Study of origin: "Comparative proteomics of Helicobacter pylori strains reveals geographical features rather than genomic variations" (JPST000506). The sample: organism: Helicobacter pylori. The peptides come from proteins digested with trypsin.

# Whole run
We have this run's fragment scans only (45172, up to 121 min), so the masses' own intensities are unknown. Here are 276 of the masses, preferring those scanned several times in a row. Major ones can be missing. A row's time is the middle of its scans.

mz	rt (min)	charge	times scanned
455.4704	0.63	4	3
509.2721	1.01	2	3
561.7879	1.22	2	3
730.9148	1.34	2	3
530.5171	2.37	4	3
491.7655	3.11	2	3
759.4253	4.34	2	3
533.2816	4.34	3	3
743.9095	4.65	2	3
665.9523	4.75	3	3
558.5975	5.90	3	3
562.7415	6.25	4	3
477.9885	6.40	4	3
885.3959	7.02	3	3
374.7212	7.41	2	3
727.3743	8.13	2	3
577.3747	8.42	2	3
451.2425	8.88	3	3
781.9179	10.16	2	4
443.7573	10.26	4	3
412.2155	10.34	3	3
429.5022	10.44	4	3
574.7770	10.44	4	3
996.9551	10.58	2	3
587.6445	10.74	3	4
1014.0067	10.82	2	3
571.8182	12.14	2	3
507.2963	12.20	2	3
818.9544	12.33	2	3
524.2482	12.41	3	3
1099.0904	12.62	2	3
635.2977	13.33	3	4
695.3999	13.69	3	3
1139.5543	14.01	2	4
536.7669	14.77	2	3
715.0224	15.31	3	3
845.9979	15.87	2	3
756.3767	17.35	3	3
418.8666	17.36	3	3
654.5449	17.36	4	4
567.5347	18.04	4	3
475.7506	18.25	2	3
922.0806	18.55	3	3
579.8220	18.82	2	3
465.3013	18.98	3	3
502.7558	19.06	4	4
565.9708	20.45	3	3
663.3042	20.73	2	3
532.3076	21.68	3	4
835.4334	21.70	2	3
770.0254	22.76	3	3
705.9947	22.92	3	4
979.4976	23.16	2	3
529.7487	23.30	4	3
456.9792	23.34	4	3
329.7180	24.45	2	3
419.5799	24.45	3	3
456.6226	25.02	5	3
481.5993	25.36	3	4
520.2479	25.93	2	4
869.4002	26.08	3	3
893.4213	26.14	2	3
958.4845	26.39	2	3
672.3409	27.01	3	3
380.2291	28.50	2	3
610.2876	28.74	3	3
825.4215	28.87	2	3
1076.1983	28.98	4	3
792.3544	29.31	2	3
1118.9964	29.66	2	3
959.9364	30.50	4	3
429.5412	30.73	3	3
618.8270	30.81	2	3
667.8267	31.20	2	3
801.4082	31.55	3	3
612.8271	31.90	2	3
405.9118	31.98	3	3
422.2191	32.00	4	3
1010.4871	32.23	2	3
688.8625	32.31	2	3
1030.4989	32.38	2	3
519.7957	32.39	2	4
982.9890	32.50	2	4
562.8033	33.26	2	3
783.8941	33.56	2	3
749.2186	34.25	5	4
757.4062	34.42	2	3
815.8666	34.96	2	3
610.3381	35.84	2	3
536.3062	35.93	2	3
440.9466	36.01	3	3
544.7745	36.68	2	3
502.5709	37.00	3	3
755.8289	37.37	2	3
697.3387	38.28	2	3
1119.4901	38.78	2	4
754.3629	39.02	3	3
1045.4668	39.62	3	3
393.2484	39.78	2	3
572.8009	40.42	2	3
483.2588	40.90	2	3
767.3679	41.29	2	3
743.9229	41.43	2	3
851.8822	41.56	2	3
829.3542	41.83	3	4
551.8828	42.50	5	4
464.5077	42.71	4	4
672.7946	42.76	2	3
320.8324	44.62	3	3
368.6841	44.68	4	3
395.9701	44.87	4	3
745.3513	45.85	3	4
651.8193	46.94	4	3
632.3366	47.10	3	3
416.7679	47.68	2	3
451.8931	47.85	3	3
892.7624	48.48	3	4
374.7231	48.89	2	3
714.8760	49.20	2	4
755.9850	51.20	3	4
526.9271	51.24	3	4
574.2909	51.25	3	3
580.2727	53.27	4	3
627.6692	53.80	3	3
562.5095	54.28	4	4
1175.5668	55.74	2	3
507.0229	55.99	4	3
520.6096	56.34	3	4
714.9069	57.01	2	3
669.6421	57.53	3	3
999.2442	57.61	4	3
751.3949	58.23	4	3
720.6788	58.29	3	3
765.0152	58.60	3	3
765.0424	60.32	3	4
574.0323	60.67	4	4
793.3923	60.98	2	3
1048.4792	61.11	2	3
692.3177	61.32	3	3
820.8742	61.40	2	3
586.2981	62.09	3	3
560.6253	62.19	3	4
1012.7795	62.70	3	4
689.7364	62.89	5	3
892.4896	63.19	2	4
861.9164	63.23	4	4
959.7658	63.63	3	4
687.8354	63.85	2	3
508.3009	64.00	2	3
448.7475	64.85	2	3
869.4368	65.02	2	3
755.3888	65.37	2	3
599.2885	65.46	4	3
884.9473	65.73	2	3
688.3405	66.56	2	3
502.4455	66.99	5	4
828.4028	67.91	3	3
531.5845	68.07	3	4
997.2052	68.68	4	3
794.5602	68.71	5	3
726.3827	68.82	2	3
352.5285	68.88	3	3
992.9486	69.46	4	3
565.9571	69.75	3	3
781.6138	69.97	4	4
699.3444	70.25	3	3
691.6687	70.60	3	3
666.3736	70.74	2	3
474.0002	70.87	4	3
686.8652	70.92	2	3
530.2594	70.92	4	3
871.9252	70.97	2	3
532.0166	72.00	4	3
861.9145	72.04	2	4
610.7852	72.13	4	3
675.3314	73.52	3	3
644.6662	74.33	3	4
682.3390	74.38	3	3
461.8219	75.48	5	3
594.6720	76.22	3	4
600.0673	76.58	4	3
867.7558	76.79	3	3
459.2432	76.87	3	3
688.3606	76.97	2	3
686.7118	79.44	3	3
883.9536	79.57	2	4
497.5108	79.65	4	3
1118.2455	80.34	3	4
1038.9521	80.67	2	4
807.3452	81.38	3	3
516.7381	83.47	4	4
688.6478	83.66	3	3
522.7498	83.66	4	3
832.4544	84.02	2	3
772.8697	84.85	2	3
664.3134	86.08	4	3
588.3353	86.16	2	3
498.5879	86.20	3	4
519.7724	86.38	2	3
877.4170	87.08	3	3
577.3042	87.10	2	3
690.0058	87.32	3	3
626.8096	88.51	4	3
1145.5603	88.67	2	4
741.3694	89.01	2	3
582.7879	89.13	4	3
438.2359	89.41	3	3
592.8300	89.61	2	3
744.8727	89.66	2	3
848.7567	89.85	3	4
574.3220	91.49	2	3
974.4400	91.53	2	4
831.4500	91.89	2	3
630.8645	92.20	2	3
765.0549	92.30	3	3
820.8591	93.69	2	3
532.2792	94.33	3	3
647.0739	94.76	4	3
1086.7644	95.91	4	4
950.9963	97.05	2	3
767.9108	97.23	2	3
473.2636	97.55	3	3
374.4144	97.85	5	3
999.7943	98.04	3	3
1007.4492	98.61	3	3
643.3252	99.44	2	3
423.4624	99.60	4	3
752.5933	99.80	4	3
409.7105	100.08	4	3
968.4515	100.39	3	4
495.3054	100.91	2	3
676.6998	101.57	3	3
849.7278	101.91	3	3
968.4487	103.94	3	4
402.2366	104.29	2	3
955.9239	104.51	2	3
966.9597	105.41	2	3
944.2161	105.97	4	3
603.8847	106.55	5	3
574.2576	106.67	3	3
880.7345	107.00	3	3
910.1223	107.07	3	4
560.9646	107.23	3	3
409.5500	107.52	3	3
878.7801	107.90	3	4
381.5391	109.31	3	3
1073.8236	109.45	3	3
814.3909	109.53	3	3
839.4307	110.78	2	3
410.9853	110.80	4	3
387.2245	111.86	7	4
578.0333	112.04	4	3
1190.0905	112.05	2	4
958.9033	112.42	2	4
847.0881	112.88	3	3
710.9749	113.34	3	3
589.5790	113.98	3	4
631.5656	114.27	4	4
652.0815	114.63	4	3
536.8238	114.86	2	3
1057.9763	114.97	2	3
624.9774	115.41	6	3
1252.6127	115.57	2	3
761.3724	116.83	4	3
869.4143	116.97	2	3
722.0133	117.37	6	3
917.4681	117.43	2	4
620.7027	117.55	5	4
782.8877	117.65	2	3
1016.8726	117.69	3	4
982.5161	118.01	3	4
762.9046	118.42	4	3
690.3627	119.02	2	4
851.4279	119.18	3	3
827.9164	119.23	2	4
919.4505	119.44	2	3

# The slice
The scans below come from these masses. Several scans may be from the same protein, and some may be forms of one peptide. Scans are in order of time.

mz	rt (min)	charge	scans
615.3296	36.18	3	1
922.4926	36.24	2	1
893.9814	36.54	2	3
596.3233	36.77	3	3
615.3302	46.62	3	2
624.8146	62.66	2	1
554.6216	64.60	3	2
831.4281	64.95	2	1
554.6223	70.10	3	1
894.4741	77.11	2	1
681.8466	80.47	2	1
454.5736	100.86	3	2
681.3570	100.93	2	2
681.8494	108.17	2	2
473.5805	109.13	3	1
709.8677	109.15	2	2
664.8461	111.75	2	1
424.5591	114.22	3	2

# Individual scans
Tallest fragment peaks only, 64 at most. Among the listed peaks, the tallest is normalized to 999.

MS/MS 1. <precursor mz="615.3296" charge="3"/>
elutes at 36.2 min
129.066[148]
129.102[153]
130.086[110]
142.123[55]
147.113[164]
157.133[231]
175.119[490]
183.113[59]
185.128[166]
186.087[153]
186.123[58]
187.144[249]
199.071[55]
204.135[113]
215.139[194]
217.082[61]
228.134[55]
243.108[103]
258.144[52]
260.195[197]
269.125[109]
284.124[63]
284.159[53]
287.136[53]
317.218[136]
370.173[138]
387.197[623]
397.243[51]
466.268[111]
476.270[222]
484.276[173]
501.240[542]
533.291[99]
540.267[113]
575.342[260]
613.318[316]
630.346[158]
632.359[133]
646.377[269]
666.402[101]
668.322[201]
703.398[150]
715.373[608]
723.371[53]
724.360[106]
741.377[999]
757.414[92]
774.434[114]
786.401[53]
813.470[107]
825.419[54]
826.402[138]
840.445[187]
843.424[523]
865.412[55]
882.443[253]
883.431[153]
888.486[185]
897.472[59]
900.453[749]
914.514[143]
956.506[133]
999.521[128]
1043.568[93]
Fragment matches: y1 +K = 147.113 | y2 +I = 260.195 | y4 +SE = 476.270 | y5 +V = 575.342 | y6 +A = 646.377 | y7 +Q = 774.434 | y8 +N = 888.486 | b2 +IT = 215.139 | b4 2+ +DK[Carbamidomethyl] = 258.144 | b7 +VDN = 843.424 | b8 +L = 956.506 | y1-H2O = 129.102 | y1-NH3 = 130.086 | y7-NH3 = 757.414 | b7-H2O = 825.419 | b7-NH3 = 826.402 | b15-H2O 2+ = 840.445 | a2 = 187.144
Candidates, best first:
#1 ITDK[Carbamidomethyl]VDNLNQAVSEIK, probability 0.25
#2 ITD[Carbamidomethyl]KVDNLNQAVSEIK, probability 0.15
#3 [Carbamidomethyl]-ITDKVDNLNQAVSEIK, probability 0.15
#4 ITDKVD[Carbamidomethyl]NLNQAVSEIK, probability 0.15
Positional isomers that this scan does not fully resolve.
Source protein: Cag pathogenicity island protein (cagA, Q9RF16), if the peptide is right

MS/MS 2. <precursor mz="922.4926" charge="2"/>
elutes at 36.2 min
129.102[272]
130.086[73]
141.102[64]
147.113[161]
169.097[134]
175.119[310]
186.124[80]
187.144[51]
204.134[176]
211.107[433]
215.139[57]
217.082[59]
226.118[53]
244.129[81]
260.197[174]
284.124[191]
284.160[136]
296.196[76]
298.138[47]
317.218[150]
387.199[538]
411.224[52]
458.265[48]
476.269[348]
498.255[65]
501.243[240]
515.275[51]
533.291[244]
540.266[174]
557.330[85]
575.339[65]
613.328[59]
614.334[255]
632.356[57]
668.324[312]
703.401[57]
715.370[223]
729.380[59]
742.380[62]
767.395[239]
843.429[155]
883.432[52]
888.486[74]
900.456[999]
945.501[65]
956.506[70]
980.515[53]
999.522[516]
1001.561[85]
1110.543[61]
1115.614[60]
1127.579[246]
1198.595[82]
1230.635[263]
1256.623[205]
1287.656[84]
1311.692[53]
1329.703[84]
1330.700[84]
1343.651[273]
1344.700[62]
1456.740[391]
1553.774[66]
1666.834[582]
Fragment matches: y1 +K = 147.113 | y2 +I = 260.197 | y4 +SE = 476.269 | y5 +V = 575.339 | y8 +NQA = 888.486 | y9 +L = 1001.561 | y10 +N = 1115.614 | y11 +D = 1230.635 | y12 +V = 1329.703 | b2 +IT = 215.139 | b4 +DK[Carbamidomethyl] = 515.275 | b6 +VD = 729.380 | b7 +N = 843.429 | b8 +L = 956.506 | b10 +NQ = 1198.595 | y1-H2O = 129.102 | y1-NH3 = 130.086 | y4-H2O = 458.265 | y5-H2O = 557.330 | y12-H2O = 1311.692 | b4-NH3 = 498.255 | a2 = 187.144 | y12 iso1 = 1330.700
Candidates, best first:
#1 ITDK[Carbamidomethyl]VDNLNQAVSEIK, probability 0.35
#2 ITD[Carbamidomethyl]KVDNLNQAVSEIK, probability 0.25
#3 [Carbamidomethyl]-ITDKVDNLNQAVSEIK, probability 0.15
Positional isomers that this scan does not fully resolve.
Source protein: Cag pathogenicity island protein (cagA, Q9RF16), if the peptide is right

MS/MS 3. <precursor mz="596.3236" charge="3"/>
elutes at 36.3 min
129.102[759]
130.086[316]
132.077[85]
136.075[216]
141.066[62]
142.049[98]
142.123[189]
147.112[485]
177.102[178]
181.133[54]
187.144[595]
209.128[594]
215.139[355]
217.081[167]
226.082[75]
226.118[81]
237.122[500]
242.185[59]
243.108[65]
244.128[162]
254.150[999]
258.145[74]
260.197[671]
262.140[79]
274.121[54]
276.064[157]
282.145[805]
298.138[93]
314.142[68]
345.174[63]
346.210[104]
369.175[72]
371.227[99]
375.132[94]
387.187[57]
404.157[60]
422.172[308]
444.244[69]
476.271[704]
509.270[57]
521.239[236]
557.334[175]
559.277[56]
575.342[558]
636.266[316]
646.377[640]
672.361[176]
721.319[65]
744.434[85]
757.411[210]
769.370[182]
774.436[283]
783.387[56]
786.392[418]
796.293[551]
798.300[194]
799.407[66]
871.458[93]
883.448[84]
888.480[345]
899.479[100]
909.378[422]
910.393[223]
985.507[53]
Fragment matches: y1 +K = 147.112 | y2 +I = 260.197 | y4 +SE = 476.271 | y5 +V = 575.342 | y6 +A = 646.377 | y7 +Q = 774.436 | y8 +N = 888.480 | b2 +IT = 215.139 | b5 +DKV = 557.334 | b6 +D = 672.361 | b7 +N = 786.392 | b8 +L = 899.479 | y1-H2O = 129.102 | y1-NH3 = 130.086 | y2-H2O = 242.185 | y3-H2O = 371.227 | y7-NH3 = 757.411 | y8-NH3 = 871.458 | b7-NH3 = 769.370 | a2 = 187.144 | int(TD) = 217.081 | int(NQ) = 243.108 | int(DK) = 244.128 | int(AVS) = 258.145 | int(TDK) = 345.174 | int(AVSE) = 387.187 | int(TDKV) = 444.244
Candidates, best first:
#1 ITDKVDNLNQAVSEIK, probability 0.99
Source protein: Cag pathogenicity island protein (cagA, Q9RF16)

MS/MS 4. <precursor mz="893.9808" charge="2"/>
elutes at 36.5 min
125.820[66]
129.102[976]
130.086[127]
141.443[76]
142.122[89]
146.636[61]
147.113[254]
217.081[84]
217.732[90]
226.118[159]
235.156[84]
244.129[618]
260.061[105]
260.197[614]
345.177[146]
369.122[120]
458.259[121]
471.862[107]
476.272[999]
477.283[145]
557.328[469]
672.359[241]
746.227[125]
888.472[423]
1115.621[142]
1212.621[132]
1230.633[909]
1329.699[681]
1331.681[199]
Same neutral mass as scan 3, at another charge and at about the same time. The peaks in common include that scan's b5, b6, y1, y2, y4 and y8.
Fragment matches: y1 +K = 147.113 | y2 +I = 260.197 | y4 +SE = 476.272 | y8 = 888.472 | y11 +DNL = 1230.633 | y12 +V = 1329.699 | b4 = 458.259 | b5 +V = 557.328 | b6 +D = 672.359 | b11 = 1212.621 | y1-H2O = 129.102 | y1-NH3 = 130.086 | int(TD) = 217.081 | int(DK) = 244.129 | int(TDK) = 345.177
Candidates, best first:
#1 ITDKVDNLNQAVSEIK, probability 0.99
Source protein: Cag pathogenicity island protein (cagA, Q9RF16)

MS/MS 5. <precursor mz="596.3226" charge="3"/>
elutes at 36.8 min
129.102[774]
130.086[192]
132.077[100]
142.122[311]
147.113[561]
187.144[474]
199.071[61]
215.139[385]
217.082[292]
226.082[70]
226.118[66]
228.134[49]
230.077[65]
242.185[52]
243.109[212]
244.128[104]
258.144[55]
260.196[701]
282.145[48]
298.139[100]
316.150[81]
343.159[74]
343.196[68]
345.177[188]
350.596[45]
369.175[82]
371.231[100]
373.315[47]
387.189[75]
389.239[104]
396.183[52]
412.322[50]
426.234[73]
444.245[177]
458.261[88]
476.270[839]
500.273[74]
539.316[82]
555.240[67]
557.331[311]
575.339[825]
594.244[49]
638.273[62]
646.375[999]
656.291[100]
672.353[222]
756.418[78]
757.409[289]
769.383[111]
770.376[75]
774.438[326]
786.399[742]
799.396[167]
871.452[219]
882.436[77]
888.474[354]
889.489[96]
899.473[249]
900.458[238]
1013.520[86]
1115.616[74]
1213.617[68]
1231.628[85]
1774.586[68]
The same neutral mass as scan 4, at another charge and at about the same time. Recurring here: that scan's b4, b5, b6, y1, y2, y4 and y8.
Fragment matches: y1 +K = 147.113 | y2 +I = 260.196 | y3 +E = 389.239 | y4 +S = 476.270 | y5 +V = 575.339 | y6 +A = 646.375 | y7 +Q = 774.438 | y8 +N = 888.474 | y10 +NL = 1115.616 | b2 +IT = 215.139 | b4 +DK = 458.261 | b5 +V = 557.331 | b6 +D = 672.353 | b7 +N = 786.399 | b8 +L = 899.473 | b9 +N = 1013.520 | y1-H2O = 129.102 | y1-NH3 = 130.086 | y2-H2O = 242.185 | y3-H2O = 371.231 | y7-H2O = 756.418 | y7-NH3 = 757.409 | y8-NH3 = 871.452 | y11-NH3 = 1213.617 | b5-H2O = 539.316 | a2 = 187.144 | int(TD-H2O) = 199.071 | int(TD) = 217.082 | int(NL) = 228.134 | int(DN) = 230.077 | int(NQ) = 243.109 | int(DK) = 244.128 | int(AVS) = 258.144 | int(VSE-H2O) = 298.139 | int(VSE) = 316.150 | int(DNL) = 343.159 | int(DKV) = 343.196 | int(TDK) = 345.177 | int(AVSE) = 387.189 | int(TDKV) = 444.245
Candidates, best first:
#1 ITDKVDNLNQAVSEIK, probability 0.99
Source protein: Cag pathogenicity island protein (cagA, Q9RF16)

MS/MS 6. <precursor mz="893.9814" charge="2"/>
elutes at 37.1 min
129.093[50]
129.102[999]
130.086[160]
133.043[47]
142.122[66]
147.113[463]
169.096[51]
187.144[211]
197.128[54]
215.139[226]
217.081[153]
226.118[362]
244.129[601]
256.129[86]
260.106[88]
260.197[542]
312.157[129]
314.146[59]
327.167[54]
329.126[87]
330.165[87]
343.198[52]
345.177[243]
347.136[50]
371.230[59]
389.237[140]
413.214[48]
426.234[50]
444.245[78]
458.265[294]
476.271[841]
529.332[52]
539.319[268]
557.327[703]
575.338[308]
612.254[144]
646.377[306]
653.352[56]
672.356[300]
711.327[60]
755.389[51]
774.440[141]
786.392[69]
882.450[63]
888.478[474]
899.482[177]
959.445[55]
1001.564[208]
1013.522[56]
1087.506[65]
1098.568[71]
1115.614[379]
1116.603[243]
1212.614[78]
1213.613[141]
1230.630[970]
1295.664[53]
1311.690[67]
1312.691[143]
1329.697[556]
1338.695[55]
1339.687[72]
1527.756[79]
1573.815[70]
Same neutral mass as scan 3, in a different charge state. Shared peaks include that scan's b8, y1, y2, y4, y5, y6, y7 and y8.
Fragment matches: y1 +K = 147.113 | y2 +I = 260.197 | y3 +E = 389.237 | y4 +S = 476.271 | y5 +V = 575.338 | y6 +A = 646.377 | y7 +Q = 774.440 | y8 +N = 888.478 | y9 +L = 1001.564 | y10 +N = 1115.614 | y11 +D = 1230.630 | y12 +V = 1329.697 | b2 +IT = 215.139 | b3 +D = 330.165 | b4 +K = 458.265 | b5 +V = 557.327 | b6 +D = 672.356 | b7 +N = 786.392 | b8 +L = 899.482 | b9 +N = 1013.522 | b11 +QA = 1212.614 | b12 +V = 1311.690 | b14 +SE = 1527.756 | y1-H2O = 129.102 | y1-NH3 = 130.086 | y3-H2O = 371.230 | y10-NH3 = 1098.568 | y11-NH3 = 1213.613 | b2-H2O = 197.128 | b3-H2O = 312.157 | b5-H2O = 539.319 | b8-NH3 = 882.450 | a2 = 187.144 | a5 = 529.332 | int(TD) = 217.081 | int(DK) = 244.129 | int(NQA) = 314.146 | int(TDK-H2O) = 327.167 | int(DKV) = 343.198 | int(TDK) = 345.177 | int(NQAV) = 413.214 | int(TDKV) = 444.245
Candidates, best first:
#1 ITDKVDNLNQAVSEIK, probability 0.99
Source protein: Cag pathogenicity island protein (cagA, Q9RF16)

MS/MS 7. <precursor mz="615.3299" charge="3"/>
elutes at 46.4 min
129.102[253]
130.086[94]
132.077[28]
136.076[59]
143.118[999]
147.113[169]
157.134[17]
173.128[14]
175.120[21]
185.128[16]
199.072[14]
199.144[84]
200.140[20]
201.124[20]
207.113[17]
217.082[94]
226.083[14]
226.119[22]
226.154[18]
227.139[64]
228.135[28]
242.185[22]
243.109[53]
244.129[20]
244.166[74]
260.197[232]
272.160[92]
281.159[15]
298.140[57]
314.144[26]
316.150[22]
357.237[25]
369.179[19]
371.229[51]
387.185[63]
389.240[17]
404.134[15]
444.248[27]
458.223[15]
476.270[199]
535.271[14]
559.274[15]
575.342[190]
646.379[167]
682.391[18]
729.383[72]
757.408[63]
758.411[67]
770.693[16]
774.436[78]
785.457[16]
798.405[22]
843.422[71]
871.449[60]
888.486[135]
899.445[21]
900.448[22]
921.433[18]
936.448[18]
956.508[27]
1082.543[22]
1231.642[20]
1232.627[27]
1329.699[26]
Compared with scan 3, the neutral mass is about 57.02 Da heavier. Recurring here: that scan's y1, y2, y4, y5, y6, y7 and y8. Moved by the same mass: that scan's b2 to 272.160, b6 to 729.383, b7 to 843.422, b8 to 956.508.
Fragment matches: y1 +K = 147.113 | y2 +I = 260.197 | y3 +E = 389.240 | y4 +S = 476.270 | y5 +V = 575.342 | y6 +A = 646.379 | y7 +Q = 774.436 | y8 +N = 888.486 | y12 = 1329.699 | b2 +[Carbamidomethyl]-IT = 272.160 | b3 +D = 387.185 | b6 +KVD = 729.383 | b7 +N = 843.422 | b8 +L = 956.508 | y1-H2O = 129.102 | y1-NH3 = 130.086 | y2-H2O = 242.185 | y3-H2O = 371.229 | y7-NH3 = 757.408 | y8-NH3 = 871.449 | b3-H2O = 369.179 | a1 = 143.118 | a2 = 244.166 | int(TD-H2O) = 199.072 | int(NL-CO) = 200.140 | int(TD) = 217.082 | int(NL) = 228.135 | int(NQ) = 243.109 | int(DK) = 244.129 | int(VSE-H2O) = 298.140 | int(NQA) = 314.144 | int(VSE) = 316.150 | int(TDKV) = 444.248 | int(DKVD) = 458.223
Candidates, best first:
#1 [Carbamidomethyl]-ITDKVDNLNQAVSEIK, probability 0.70
Source protein: Cag pathogenicity island protein (cagA, Q9RF16), if the peptide is right

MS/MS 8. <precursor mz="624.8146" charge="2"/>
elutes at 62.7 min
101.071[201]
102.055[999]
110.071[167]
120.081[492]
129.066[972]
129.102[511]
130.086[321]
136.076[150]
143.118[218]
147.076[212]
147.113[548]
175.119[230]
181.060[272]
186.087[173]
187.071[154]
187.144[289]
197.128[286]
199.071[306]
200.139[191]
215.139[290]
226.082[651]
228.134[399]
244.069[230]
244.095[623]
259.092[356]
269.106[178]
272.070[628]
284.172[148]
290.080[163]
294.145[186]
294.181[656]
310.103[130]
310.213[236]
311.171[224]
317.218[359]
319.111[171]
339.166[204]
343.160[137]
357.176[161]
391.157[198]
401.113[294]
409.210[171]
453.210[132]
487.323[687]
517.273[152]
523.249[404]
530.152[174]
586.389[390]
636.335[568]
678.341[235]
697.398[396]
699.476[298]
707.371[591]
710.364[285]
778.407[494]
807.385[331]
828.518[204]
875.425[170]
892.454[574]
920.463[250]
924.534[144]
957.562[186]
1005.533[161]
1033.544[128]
Fragment matches: y1 +K = 147.113 | y2 +F = 294.181 | y3 +D = 409.210 | y4 +N = 523.249 | y5 +L = 636.335 | y6 +A = 707.371 | y7 +A = 778.407 | y8 +N = 892.454 | y9 +L = 1005.533 | b2 +EN = 244.095 | b3 +L = 357.176 | y1-H2O = 129.102 | y1-NH3 = 130.086 | y8-NH3 = 875.425 | b2-H2O = 226.082 | b3-H2O = 339.166 | b4-H2O = 453.210 | a1 = 102.055 | int(LND) = 343.160 | F immonium = 120.081
Candidates, best first:
#1 ENLNAALNDFK, probability 0.99
Source protein: Cag pathogenicity island protein (cagA, Q9RF16)

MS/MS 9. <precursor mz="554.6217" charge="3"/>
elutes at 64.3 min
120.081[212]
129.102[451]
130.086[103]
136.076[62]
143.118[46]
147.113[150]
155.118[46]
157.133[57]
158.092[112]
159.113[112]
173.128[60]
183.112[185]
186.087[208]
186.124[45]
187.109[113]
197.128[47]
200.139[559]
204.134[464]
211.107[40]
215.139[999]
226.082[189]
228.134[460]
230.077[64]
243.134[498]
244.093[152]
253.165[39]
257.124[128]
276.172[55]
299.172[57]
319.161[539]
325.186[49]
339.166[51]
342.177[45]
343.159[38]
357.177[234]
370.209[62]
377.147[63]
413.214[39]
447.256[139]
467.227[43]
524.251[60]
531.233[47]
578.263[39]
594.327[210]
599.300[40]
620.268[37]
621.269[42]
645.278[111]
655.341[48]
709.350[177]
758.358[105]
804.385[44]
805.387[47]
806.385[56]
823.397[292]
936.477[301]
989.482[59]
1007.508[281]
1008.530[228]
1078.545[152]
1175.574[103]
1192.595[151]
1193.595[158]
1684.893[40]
Fragment matches: y1 +K = 147.113 | y2 +G = 204.134 | y3 +N[Deamidated] = 319.161 | y4 +K = 447.256 | y5 +F = 594.327 | y6 +D = 709.350 | y7 +N = 823.397 | y8 +L = 936.477 | y9 +A = 1007.508 | y10 +A = 1078.545 | y11 +N = 1192.595 | b2 +IE = 243.134 | b3 +N = 357.177 | b6 +LNA = 655.341 | y1-H2O = 129.102 | y1-NH3 = 130.086 | y2-H2O = 186.124 | y2-NH3 = 187.109 | y7-H2O = 805.387 | y11-NH3 = 1175.574 | b3-H2O = 339.166 | a2 = 215.139 | int(NA-CO) = 158.092 | int(NA) = 186.087 | int(NL-CO) = 200.139 | int(EN-H2O) = 226.082 | int(NL) = 228.134 | int(ND) = 230.077 | int(EN) = 244.093 | int(NAA) = 257.124 | int(FK) = 276.172 | int(LNA) = 299.172 | int(NLN) = 342.177 | int(LND) = 343.159 | int(LNAA) = 370.209 | int(NDF) = 377.147 | int(NLNA) = 413.214 | F immonium = 120.081 | y11 iso1 = 1193.595
Candidates, best first:
#1 IENLNAALNDFKN[Deamidated]GK, probability 0.99
Source protein: Cag pathogenicity island protein (cagA, Q9RF16)

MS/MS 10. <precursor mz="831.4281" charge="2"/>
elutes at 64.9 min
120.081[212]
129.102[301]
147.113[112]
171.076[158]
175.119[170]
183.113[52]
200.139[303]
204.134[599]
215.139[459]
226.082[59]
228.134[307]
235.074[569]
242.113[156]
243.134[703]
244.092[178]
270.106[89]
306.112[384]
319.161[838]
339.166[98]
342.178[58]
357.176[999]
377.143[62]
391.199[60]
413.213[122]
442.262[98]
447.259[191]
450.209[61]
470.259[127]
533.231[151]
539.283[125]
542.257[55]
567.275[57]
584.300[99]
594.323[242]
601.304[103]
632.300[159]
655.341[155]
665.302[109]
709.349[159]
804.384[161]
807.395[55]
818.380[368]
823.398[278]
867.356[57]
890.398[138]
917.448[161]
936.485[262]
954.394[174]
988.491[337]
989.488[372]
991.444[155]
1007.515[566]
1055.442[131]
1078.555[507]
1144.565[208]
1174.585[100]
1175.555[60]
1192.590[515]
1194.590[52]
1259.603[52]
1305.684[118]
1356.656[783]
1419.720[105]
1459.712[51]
Same neutral mass as scan 9, at another charge. Recurring here: scan 9's y4, y5, y6, y7, y8, y9, y10 and y11.
Fragment matches: y1 +K = 147.113 | y2 +G = 204.134 | y3 +N[Deamidated] = 319.161 | y4 +K = 447.259 | y5 +F = 594.323 | y6 +D = 709.349 | y7 +N = 823.398 | y8 +L = 936.485 | y9 +A = 1007.515 | y10 +A = 1078.555 | y11 +N = 1192.590 | y12 +L = 1305.684 | y13 +N = 1419.720 | b2 +IE = 243.134 | b3 +N = 357.176 | b4 +L = 470.259 | b5 +N = 584.300 | b6 +A = 655.341 | y1-H2O = 129.102 | y11-H2O = 1174.585 | y11-NH3 = 1175.555 | b3-H2O = 339.166 | b5-NH3 = 567.275 | a2 = 215.139 | a4 = 442.262 | int(NL-CO) = 200.139 | int(EN-H2O) = 226.082 | int(NL) = 228.134 | int(EN) = 244.092 | int(NLN) = 342.178 | int(NDF) = 377.143 | int(DFK) = 391.199 | int(NLNA) = 413.213 | F immonium = 120.081
Candidates, best first:
#1 IENLNAALNDFKN[Deamidated]GK, probability 0.99
Source protein: Cag pathogenicity island protein (cagA, Q9RF16)

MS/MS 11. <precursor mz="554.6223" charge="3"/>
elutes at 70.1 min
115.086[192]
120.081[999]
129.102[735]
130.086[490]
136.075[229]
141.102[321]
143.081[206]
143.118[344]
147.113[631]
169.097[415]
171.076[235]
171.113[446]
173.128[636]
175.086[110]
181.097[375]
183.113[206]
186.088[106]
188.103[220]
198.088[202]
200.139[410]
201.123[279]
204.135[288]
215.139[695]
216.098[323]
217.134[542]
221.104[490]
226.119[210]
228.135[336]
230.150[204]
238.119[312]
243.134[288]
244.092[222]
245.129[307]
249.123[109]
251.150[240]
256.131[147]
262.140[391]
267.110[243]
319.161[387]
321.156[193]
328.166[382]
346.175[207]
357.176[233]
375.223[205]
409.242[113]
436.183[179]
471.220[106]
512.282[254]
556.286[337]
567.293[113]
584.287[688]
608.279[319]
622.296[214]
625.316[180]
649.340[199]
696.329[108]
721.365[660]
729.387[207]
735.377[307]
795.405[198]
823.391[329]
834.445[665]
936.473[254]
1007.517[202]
Same precursor as scan 9, but 6 min later. The peaks in common include that scan's b2, b3, y1, y2, y3, y7, y8 and y9.
Fragment matches: y1 +K = 147.113 | y2 +G = 204.135 | y3 +N[Deamidated] = 319.161 | y7 = 823.391 | y8 +L = 936.473 | y9 +A = 1007.517 | b2 +IE = 243.134 | b3 +N = 357.176 | y1-H2O = 129.102 | y1-NH3 = 130.086 | y6-H2O 2+ = 346.175 | a2 = 215.139 | int(ENLN) = 471.220 | F immonium = 120.081
Candidates, best first:
#1 IENLNAALNDFKN[Deamidated]GK, probability 0.98
Source protein: Cag pathogenicity island protein (cagA, Q9RF16)

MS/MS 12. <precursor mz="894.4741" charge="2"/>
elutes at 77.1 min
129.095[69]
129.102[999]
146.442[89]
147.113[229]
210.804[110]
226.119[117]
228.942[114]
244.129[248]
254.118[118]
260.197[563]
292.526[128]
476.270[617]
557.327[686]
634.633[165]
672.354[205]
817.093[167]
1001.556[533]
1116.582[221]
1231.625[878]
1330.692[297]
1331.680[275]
Compared with scan 3, this peptide measures about 0.98 Da heavier. The peaks in common include that scan's b5, b6, y1, y2 and y4.
Fragment matches: y1 +K = 147.113 | y2 +I = 260.197 | y4 +SE = 476.270 | y9 = 1001.556 | y10 +N[Deamidated] = 1116.582 | y11 +D = 1231.625 | y12 +V = 1330.692 | b5 = 557.327 | b6 +D = 672.354 | y1-H2O = 129.102 | int(DK) = 244.129
Candidates, best first:
#1 ITDKVDN[Deamidated]LNQAVSEIK, probability 0.70
#2 ITDKVDNLN[Deamidated]QAVSEIK, probability 0.15
Positional isomers that this scan does not fully resolve.
Source protein: Cag pathogenicity island protein (cagA, Q9RF16)

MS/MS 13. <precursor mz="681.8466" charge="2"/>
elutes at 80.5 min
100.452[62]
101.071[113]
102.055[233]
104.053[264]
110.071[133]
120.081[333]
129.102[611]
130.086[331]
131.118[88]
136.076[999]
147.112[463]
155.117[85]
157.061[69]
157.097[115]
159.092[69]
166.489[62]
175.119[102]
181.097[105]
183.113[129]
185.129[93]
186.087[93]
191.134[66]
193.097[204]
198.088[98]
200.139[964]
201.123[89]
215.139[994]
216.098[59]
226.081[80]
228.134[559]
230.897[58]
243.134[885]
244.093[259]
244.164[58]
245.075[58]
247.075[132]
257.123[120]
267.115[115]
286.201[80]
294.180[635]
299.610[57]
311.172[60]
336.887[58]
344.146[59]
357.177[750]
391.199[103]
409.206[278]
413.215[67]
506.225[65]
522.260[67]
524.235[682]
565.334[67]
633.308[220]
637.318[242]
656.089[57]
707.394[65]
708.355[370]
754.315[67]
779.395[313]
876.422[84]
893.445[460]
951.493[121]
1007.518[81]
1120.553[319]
Relative to scan 10, this peptide measures about 299.16 Da lighter. Shared peaks include scan 10's b2, b3 and y1. Shifted by that mass: that scan's y7 to 524.235 (y4 here), y8 to 637.318 (y5 here), y9 to 708.355 (y6 here), y10 to 779.395 (y7 here), y11 to 893.445 (y8 here).
Fragment matches: y1 +K = 147.112 | y2 +F = 294.180 | y3 +D = 409.206 | y4 +N[Deamidated] = 524.235 | y5 +L = 637.318 | y6 +A = 708.355 | y7 +A = 779.395 | y8 +N = 893.445 | y10 +NL = 1120.553 | b2 +IE = 243.134 | b3 +N = 357.177 | y1-H2O = 129.102 | y1-NH3 = 130.086 | y3-H2O = 391.199 | y4-H2O = 506.225 | y8-NH3 = 876.422 | a2 = 215.139 | int(AL) = 185.129 | int(NA) = 186.087 | int(NL-CO) = 200.139 | int(EN-CO) = 216.098 | int(EN-H2O) = 226.081 | int(NL) = 228.134 | int(EN) = 244.093 | int(NAA) = 257.123 | int(LN[Deamidated]D) = 344.146 | int(NLNA) = 413.215 | E immonium = 102.055 | F immonium = 120.081
Candidates, best first:
#1 IENLNAALN[Deamidated]DFK, probability 0.99
Source protein: Cag pathogenicity island protein (cagA, Q9RF16)

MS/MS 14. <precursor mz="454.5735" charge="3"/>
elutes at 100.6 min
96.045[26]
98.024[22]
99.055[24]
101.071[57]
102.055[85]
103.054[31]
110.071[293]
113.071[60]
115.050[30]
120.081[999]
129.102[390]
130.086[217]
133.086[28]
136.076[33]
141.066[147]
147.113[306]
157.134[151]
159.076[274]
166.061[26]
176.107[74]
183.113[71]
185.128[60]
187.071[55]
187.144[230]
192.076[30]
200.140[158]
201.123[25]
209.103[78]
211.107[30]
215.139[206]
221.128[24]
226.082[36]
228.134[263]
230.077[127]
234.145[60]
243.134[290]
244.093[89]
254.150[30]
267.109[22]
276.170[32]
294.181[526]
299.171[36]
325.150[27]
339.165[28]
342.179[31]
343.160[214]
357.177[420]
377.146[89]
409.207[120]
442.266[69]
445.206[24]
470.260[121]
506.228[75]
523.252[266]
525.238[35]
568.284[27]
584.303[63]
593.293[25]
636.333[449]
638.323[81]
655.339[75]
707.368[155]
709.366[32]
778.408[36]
Compared with scan 13, the neutral mass is about 0.98 Da lighter. The peaks in common include scan 13's b2, b3, y1, y2 and y3. Shifted by that mass: scan 13's y4 to 523.252, y5 to 636.333, y6 to 707.368, y7 to 778.408.
Fragment matches: y1 +K = 147.113 | y2 +F = 294.181 | y3 +D = 409.207 | y4 +N = 523.252 | y5 +L = 636.333 | y6 +A = 707.368 | y7 +A = 778.408 | b2 +IE = 243.134 | b3 +N = 357.177 | b4 +L = 470.260 | b5 +N = 584.303 | b6 +A = 655.339 | y1-H2O = 129.102 | y1-NH3 = 130.086 | y2-H2O = 276.170 | y4-NH3 = 506.228 | b3-H2O = 339.165 | a2 = 215.139 | a4 = 442.266 | int(AL-CO) = 157.134 | int(AL) = 185.128 | int(NL-CO) = 200.140 | int(EN-H2O) = 226.082 | int(NL) = 228.134 | int(ND) = 230.077 | int(EN) = 244.093 | int(LNA) = 299.171 | int(NLN) = 342.179 | int(LND) = 343.160 | int(NDF) = 377.146 | E immonium = 102.055 | F immonium = 120.081
Candidates, best first:
#1 IENLNAALNDFK, probability 0.99
Source protein: Cag pathogenicity island protein (cagA, Q9RF16)

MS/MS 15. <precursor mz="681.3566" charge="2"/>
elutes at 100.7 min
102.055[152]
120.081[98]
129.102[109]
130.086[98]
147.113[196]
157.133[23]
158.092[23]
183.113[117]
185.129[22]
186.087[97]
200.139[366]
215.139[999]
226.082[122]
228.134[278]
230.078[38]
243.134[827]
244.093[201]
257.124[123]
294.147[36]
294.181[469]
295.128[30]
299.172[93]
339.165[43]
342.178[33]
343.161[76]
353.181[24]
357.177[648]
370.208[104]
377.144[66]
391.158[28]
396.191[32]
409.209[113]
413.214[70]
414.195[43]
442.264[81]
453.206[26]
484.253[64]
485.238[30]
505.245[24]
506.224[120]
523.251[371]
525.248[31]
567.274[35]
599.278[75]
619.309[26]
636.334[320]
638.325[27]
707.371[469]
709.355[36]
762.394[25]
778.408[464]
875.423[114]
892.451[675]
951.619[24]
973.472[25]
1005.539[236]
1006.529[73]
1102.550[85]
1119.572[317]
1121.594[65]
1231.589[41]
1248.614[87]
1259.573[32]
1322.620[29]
Same neutral mass as scan 14, at another charge and at about the same time. Shared peaks include that scan's b3, y1, y2, y3, y4, y5, y6 and y7.
Fragment matches: y1 +K = 147.113 | y2 +F = 294.181 | y3 +D = 409.209 | y4 +N = 523.251 | y5 +L = 636.334 | y6 +A = 707.371 | y7 +A = 778.408 | y8 +N = 892.451 | y9 +L = 1005.539 | y10 +N = 1119.572 | y11 +E = 1248.614 | b2 +IE = 243.134 | b3 +N = 357.177 | y1-H2O = 129.102 | y1-NH3 = 130.086 | y4-H2O = 505.245 | y4-NH3 = 506.224 | y5-NH3 = 619.309 | y8-NH3 = 875.423 | y10-NH3 = 1102.550 | y11-NH3 = 1231.589 | b3-H2O = 339.165 | b5-NH3 = 567.274 | b7-NH3 = 709.355 | a2 = 215.139 | int(AL-CO) = 157.133 | int(NA-CO) = 158.092 | int(AL) = 185.129 | int(NA) = 186.087 | int(NL-CO) = 200.139 | int(EN-H2O) = 226.082 | int(NL) = 228.134 | int(ND) = 230.078 | int(EN) = 244.093 | int(NAA) = 257.124 | int(LNA) = 299.172 | int(NLN) = 342.178 | int(LND) = 343.161 | int(LNAA) = 370.208 | int(NDF) = 377.144 | int(NLNA) = 413.214 | int(ALND) = 414.195 | E immonium = 102.055 | F immonium = 120.081
Candidates, best first:
#1 IENLNAALNDFK, probability 0.99
Source protein: Cag pathogenicity island protein (cagA, Q9RF16)

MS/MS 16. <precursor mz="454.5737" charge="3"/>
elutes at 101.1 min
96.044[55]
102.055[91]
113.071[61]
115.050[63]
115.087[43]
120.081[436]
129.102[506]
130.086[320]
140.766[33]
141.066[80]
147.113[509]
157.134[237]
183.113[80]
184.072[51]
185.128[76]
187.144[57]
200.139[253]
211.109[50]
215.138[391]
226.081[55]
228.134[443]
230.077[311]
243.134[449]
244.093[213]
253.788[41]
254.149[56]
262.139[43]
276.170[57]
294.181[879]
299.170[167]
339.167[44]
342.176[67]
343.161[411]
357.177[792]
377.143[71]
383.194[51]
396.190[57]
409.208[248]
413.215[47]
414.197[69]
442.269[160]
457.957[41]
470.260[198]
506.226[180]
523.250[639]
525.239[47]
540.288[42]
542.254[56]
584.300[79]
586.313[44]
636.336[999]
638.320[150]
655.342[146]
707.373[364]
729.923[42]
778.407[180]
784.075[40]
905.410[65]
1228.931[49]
Same precursor as scan 14. Shared peaks include that scan's b6, y1, y2, y3, y4, y5, y6 and y7.
Fragment matches: y1 +K = 147.113 | y2 +F = 294.181 | y3 +D = 409.208 | y4 +N = 523.250 | y5 +L = 636.336 | y6 +A = 707.373 | y7 +A = 778.407 | b2 +IE = 243.134 | b3 +N = 357.177 | b4 +L = 470.260 | b5 +N = 584.300 | b6 +A = 655.342 | y1-H2O = 129.102 | y1-NH3 = 130.086 | y2-H2O = 276.170 | y4-NH3 = 506.226 | b3-H2O = 339.167 | b6-NH3 = 638.320 | a2 = 215.138 | a4 = 442.269 | int(AL-CO) = 157.134 | int(AL) = 185.128 | int(NL-CO) = 200.139 | int(EN-H2O) = 226.081 | int(NL) = 228.134 | int(ND) = 230.077 | int(EN) = 244.093 | int(LNA) = 299.170 | int(NLN) = 342.176 | int(LND) = 343.161 | int(NDF) = 377.143 | int(NLNA) = 413.215 | int(ALND) = 414.197 | E immonium = 102.055 | F immonium = 120.081
Candidates, best first:
#1 IENLNAALNDFK, probability 0.99
Source protein: Cag pathogenicity island protein (cagA, Q9RF16)

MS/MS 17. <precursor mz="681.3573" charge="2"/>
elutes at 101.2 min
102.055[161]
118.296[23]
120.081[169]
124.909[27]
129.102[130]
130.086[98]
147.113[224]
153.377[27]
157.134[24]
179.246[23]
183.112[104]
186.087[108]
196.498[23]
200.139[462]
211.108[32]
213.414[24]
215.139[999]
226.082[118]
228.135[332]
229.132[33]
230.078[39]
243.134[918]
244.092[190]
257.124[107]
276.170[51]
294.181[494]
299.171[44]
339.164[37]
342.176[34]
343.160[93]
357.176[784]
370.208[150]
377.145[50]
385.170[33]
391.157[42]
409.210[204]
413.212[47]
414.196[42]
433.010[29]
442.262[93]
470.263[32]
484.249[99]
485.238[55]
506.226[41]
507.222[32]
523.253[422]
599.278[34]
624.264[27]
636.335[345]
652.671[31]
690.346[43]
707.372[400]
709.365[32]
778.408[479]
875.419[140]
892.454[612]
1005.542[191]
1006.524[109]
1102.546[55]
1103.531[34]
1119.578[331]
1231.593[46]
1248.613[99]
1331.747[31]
Same neutral mass as scan 16, in a different charge state and at about the same time. Shared peaks include scan 16's b4, y1, y2, y3, y4, y5, y6 and y7.
Fragment matches: y1 +K = 147.113 | y2 +F = 294.181 | y3 +D = 409.210 | y4 +N = 523.253 | y5 +L = 636.335 | y6 +A = 707.372 | y7 +A = 778.408 | y8 +N = 892.454 | y9 +L = 1005.542 | y10 +N = 1119.578 | y11 +E = 1248.613 | b2 +IE = 243.134 | b3 +N = 357.176 | b4 +L = 470.263 | y1-H2O = 129.102 | y1-NH3 = 130.086 | y2-H2O = 276.170 | y4-NH3 = 506.226 | y6-NH3 = 690.346 | y8-NH3 = 875.419 | y10-NH3 = 1102.546 | y11-NH3 = 1231.593 | b3-H2O = 339.164 | a2 = 215.139 | int(NA) = 186.087 | int(NL-CO) = 200.139 | int(EN-H2O) = 226.082 | int(NL) = 228.135 | int(ND) = 230.078 | int(EN) = 244.092 | int(NAA) = 257.124 | int(LNA) = 299.171 | int(NLN) = 342.176 | int(LND) = 343.160 | int(LNAA) = 370.208 | int(NDF) = 377.145 | int(NLNA) = 413.212 | int(ALND) = 414.196 | E immonium = 102.055 | F immonium = 120.081
Candidates, best first:
#1 IENLNAALNDFK, probability 0.99
Source protein: Cag pathogenicity island protein (cagA, Q9RF16)

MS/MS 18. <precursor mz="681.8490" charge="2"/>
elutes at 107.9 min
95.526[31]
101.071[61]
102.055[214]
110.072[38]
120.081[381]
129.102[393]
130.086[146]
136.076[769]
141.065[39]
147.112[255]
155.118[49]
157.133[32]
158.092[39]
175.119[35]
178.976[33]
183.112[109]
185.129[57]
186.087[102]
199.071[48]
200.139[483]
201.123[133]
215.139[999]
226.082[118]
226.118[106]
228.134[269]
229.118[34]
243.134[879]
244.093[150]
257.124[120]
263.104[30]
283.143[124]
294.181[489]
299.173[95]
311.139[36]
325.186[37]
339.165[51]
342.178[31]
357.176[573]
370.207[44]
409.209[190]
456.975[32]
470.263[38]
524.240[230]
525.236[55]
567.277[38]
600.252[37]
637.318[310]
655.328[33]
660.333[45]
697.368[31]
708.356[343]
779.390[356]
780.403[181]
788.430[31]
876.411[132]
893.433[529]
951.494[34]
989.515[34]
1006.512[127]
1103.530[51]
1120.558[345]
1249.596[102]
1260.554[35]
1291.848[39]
Same precursor as scan 13, but 27 min later. Recurring here: scan 13's y2, y3, y4, y5, y6, y7, y8 and y10.
Fragment matches: y1 +K = 147.112 | y2 +F = 294.181 | y3 +D = 409.209 | y4 +N[Deamidated] = 524.240 | y5 +L = 637.318 | y6 +A = 708.356 | y7 +A = 779.390 | y8 +N = 893.433 | y9 +L = 1006.512 | y10 +N = 1120.558 | y11 +E = 1249.596 | b2 +IE = 243.134 | b3 +N = 357.176 | b4 +L = 470.263 | y1-H2O = 129.102 | y1-NH3 = 130.086 | y8-NH3 = 876.411 | y10-NH3 = 1103.530 | b3-H2O = 339.165 | b5-NH3 = 567.277 | a2 = 215.139 | int(AL-CO) = 157.133 | int(NA-CO) = 158.092 | int(AL) = 185.129 | int(NA) = 186.087 | int(NL-CO) = 200.139 | int(LN[Deamidated]-CO) = 201.123 | int(EN-H2O) = 226.082 | int(NL) = 228.134 | int(LN[Deamidated]) = 229.118 | int(EN) = 244.093 | int(NAA) = 257.124 | int(DF) = 263.104 | int(LNA) = 299.173 | int(NLN) = 342.178 | int(LNAA) = 370.207 | E immonium = 102.055 | F immonium = 120.081
Candidates, best first:
#1 IENLNAALN[Deamidated]DFK, probability 0.99
Source protein: Cag pathogenicity island protein (cagA, Q9RF16)

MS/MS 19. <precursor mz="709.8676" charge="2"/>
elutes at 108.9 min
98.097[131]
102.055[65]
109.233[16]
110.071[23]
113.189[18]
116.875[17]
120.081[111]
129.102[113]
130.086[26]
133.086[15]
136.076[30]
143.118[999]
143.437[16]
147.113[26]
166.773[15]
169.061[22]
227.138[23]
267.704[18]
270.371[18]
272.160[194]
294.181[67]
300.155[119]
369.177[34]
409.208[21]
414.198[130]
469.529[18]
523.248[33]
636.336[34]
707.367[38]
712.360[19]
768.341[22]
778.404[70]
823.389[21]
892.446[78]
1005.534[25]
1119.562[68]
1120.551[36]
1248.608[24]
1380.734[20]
Against scan 17, this peptide measures about 57.02 Da heavier. Shared peaks include that scan's y4, y5, y6, y7, y8, y9, y10 and y11. Moved by the same mass: that scan's b2 to 300.155, b3 to 414.198.
Fragment matches: y1 +K = 147.113 | y2 +F = 294.181 | y3 +D = 409.208 | y4 +N = 523.248 | y5 +L = 636.336 | y6 +A = 707.367 | y7 +A = 778.404 | y8 +N = 892.446 | y9 +L = 1005.534 | y10 +N = 1119.562 | y11 +E = 1248.608 | b2 +[Carbamidomethyl]-IE = 300.155 | b3 +N = 414.198 | b6 +LNA = 712.360 | y1-H2O = 129.102 | y1-NH3 = 130.086 | a1 = 143.118 | a2 = 272.160 | E immonium = 102.055 | F immonium = 120.081
Candidates, best first:
#1 [Carbamidomethyl]-IENLNAALNDFK, probability 0.85
Source protein: Cag pathogenicity island protein (cagA, Q9RF16)

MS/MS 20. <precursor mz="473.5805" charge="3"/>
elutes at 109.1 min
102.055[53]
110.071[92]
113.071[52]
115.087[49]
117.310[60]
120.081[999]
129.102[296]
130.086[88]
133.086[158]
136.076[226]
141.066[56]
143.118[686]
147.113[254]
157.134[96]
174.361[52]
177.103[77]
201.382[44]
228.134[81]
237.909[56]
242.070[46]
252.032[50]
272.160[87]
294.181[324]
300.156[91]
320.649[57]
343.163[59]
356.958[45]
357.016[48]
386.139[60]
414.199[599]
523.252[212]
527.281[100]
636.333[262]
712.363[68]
Same neutral mass as scan 19, at another charge and at about the same time. The peaks in common include that scan's b2, b3, b6, y1, y2, y4 and y5.
Fragment matches: y1 +K = 147.113 | y2 +F = 294.181 | y4 +ND = 523.252 | y5 +L = 636.333 | b2 +[Carbamidomethyl]-IE = 300.156 | b3 +N = 414.199 | b4 +L = 527.281 | b6 +NA = 712.363 | y1-H2O = 129.102 | y1-NH3 = 130.086 | a1 = 143.118 | a2 = 272.160 | int(NL) = 228.134 | int(LND) = 343.163 | E immonium = 102.055 | F immonium = 120.081
Candidates, best first:
#1 [Carbamidomethyl]-IENLNAALNDFK, probability 0.70
Source protein: Cag pathogenicity island protein (cagA, Q9RF16), if the peptide is right

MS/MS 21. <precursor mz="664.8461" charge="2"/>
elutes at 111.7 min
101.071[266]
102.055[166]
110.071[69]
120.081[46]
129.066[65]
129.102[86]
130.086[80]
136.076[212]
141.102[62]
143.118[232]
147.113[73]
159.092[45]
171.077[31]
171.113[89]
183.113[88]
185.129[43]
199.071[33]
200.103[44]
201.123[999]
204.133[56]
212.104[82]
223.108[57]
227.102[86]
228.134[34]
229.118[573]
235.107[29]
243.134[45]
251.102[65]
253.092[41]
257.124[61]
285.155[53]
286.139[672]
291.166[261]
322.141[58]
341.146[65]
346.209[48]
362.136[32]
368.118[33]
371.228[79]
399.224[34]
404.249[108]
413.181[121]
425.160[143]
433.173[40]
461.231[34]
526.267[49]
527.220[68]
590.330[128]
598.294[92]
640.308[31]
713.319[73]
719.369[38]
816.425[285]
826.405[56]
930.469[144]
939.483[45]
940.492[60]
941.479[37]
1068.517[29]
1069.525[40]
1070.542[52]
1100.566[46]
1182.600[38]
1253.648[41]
Fragment matches: -
Candidates, best first: not identified

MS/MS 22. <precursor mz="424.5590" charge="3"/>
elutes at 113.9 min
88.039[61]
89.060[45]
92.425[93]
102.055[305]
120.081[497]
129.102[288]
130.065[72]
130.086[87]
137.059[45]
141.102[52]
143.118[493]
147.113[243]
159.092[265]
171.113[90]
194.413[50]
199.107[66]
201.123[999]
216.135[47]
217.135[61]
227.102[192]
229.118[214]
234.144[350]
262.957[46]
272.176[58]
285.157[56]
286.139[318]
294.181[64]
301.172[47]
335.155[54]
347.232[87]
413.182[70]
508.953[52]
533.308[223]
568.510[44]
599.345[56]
Fragment matches: y1 +K = 147.113 | y2 +S = 234.144 | y3 +I = 347.232 | y4 +W = 533.308 | b2 +DL = 229.118 | b3 +G = 286.139 | y1-H2O = 129.102 | y1-NH3 = 130.086 | y2-H2O = 216.135 | a1 = 88.039 | a2 = 201.123 | int(LG-CO) = 143.118 | int(LG) = 171.113 | int(PE-CO) = 199.107 | int(PE) = 227.102 | int(GIN) = 285.157 | int(PEW) = 413.182 | E immonium = 102.055 | W immonium = 159.092
Candidates, best first:
#1 DLGINPEWISK, probability 0.99
Source protein: Cag pathogenicity island protein (cagA, Q9RF16)

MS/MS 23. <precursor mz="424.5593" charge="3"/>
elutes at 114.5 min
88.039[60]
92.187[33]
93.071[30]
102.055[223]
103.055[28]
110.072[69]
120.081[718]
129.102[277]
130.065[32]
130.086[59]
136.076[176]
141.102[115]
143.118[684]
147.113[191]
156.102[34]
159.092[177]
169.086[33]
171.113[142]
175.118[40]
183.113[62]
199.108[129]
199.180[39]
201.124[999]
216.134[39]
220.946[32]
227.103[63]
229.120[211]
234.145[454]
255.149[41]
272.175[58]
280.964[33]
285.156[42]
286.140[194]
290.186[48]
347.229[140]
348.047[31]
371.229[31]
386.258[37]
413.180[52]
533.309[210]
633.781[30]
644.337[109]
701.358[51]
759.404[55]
Same precursor as scan 22. The peaks in common include scan 22's b2, b3, y1, y2, y3 and y4.
Fragment matches: y1 +K = 147.113 | y2 +S = 234.145 | y3 +I = 347.229 | y4 +W = 533.309 | y6 +PE = 759.404 | b2 +DL = 229.120 | b3 +G = 286.140 | y1-H2O = 129.102 | y1-NH3 = 130.086 | y2-H2O = 216.134 | y5-H2O = 644.337 | a1 = 88.039 | a2 = 201.124 | int(LG-CO) = 143.118 | int(LG) = 171.113 | int(PE-CO) = 199.108 | int(PE) = 227.103 | int(GIN) = 285.156 | int(PEW) = 413.180 | E immonium = 102.055 | W immonium = 159.092
Candidates, best first:
#1 DLGINPEWISK, probability 0.99
Source protein: Cag pathogenicity island protein (cagA, Q9RF16)

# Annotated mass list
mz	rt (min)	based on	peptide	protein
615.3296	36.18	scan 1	ITDK[Carbamidomethyl]VDNLNQAVSEIK (only a guess)	cagA, if the peptide is right
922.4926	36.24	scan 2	ITDK[Carbamidomethyl]VDNLNQAVSEIK (only a guess)	cagA, if the peptide is right
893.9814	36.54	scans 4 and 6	ITDKVDNLNQAVSEIK	cagA
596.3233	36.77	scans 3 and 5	ITDKVDNLNQAVSEIK	cagA
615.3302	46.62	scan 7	[Carbamidomethyl]-ITDKVDNLNQAVSEIK (uncertain)	cagA, if the peptide is right
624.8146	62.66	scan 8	ENLNAALNDFK	cagA
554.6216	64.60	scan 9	IENLNAALNDFKN[Deamidated]GK	cagA
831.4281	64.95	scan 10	IENLNAALNDFKN[Deamidated]GK	cagA
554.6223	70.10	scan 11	IENLNAALNDFKN[Deamidated]GK	cagA
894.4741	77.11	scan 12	ITDKVDN[Deamidated]LNQAVSEIK (site uncertain)	cagA
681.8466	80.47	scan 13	IENLNAALN[Deamidated]DFK	cagA
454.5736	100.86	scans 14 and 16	IENLNAALNDFK	cagA
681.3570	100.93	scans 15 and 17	IENLNAALNDFK	cagA
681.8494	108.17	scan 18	IENLNAALN[Deamidated]DFK	cagA
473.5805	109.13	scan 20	[Carbamidomethyl]-IENLNAALNDFK (uncertain)	cagA, if the peptide is right
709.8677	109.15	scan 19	[Carbamidomethyl]-IENLNAALNDFK	cagA
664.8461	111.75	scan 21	unknown	-
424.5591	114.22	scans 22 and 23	DLGINPEWISK	cagA

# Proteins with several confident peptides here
- Scans 3, 4, 5, 6, 8, 9, 10, 11, 12, 13, 14, 15, 16, 17, 18, 19, 22 and 23: 5 peptides of Cag pathogenicity island protein (cagA, Q9RF16). These scans cover residues 729-754 and 781-796 of its 1173 residues. Scans 1, 2, 7 and 20 may belong here too.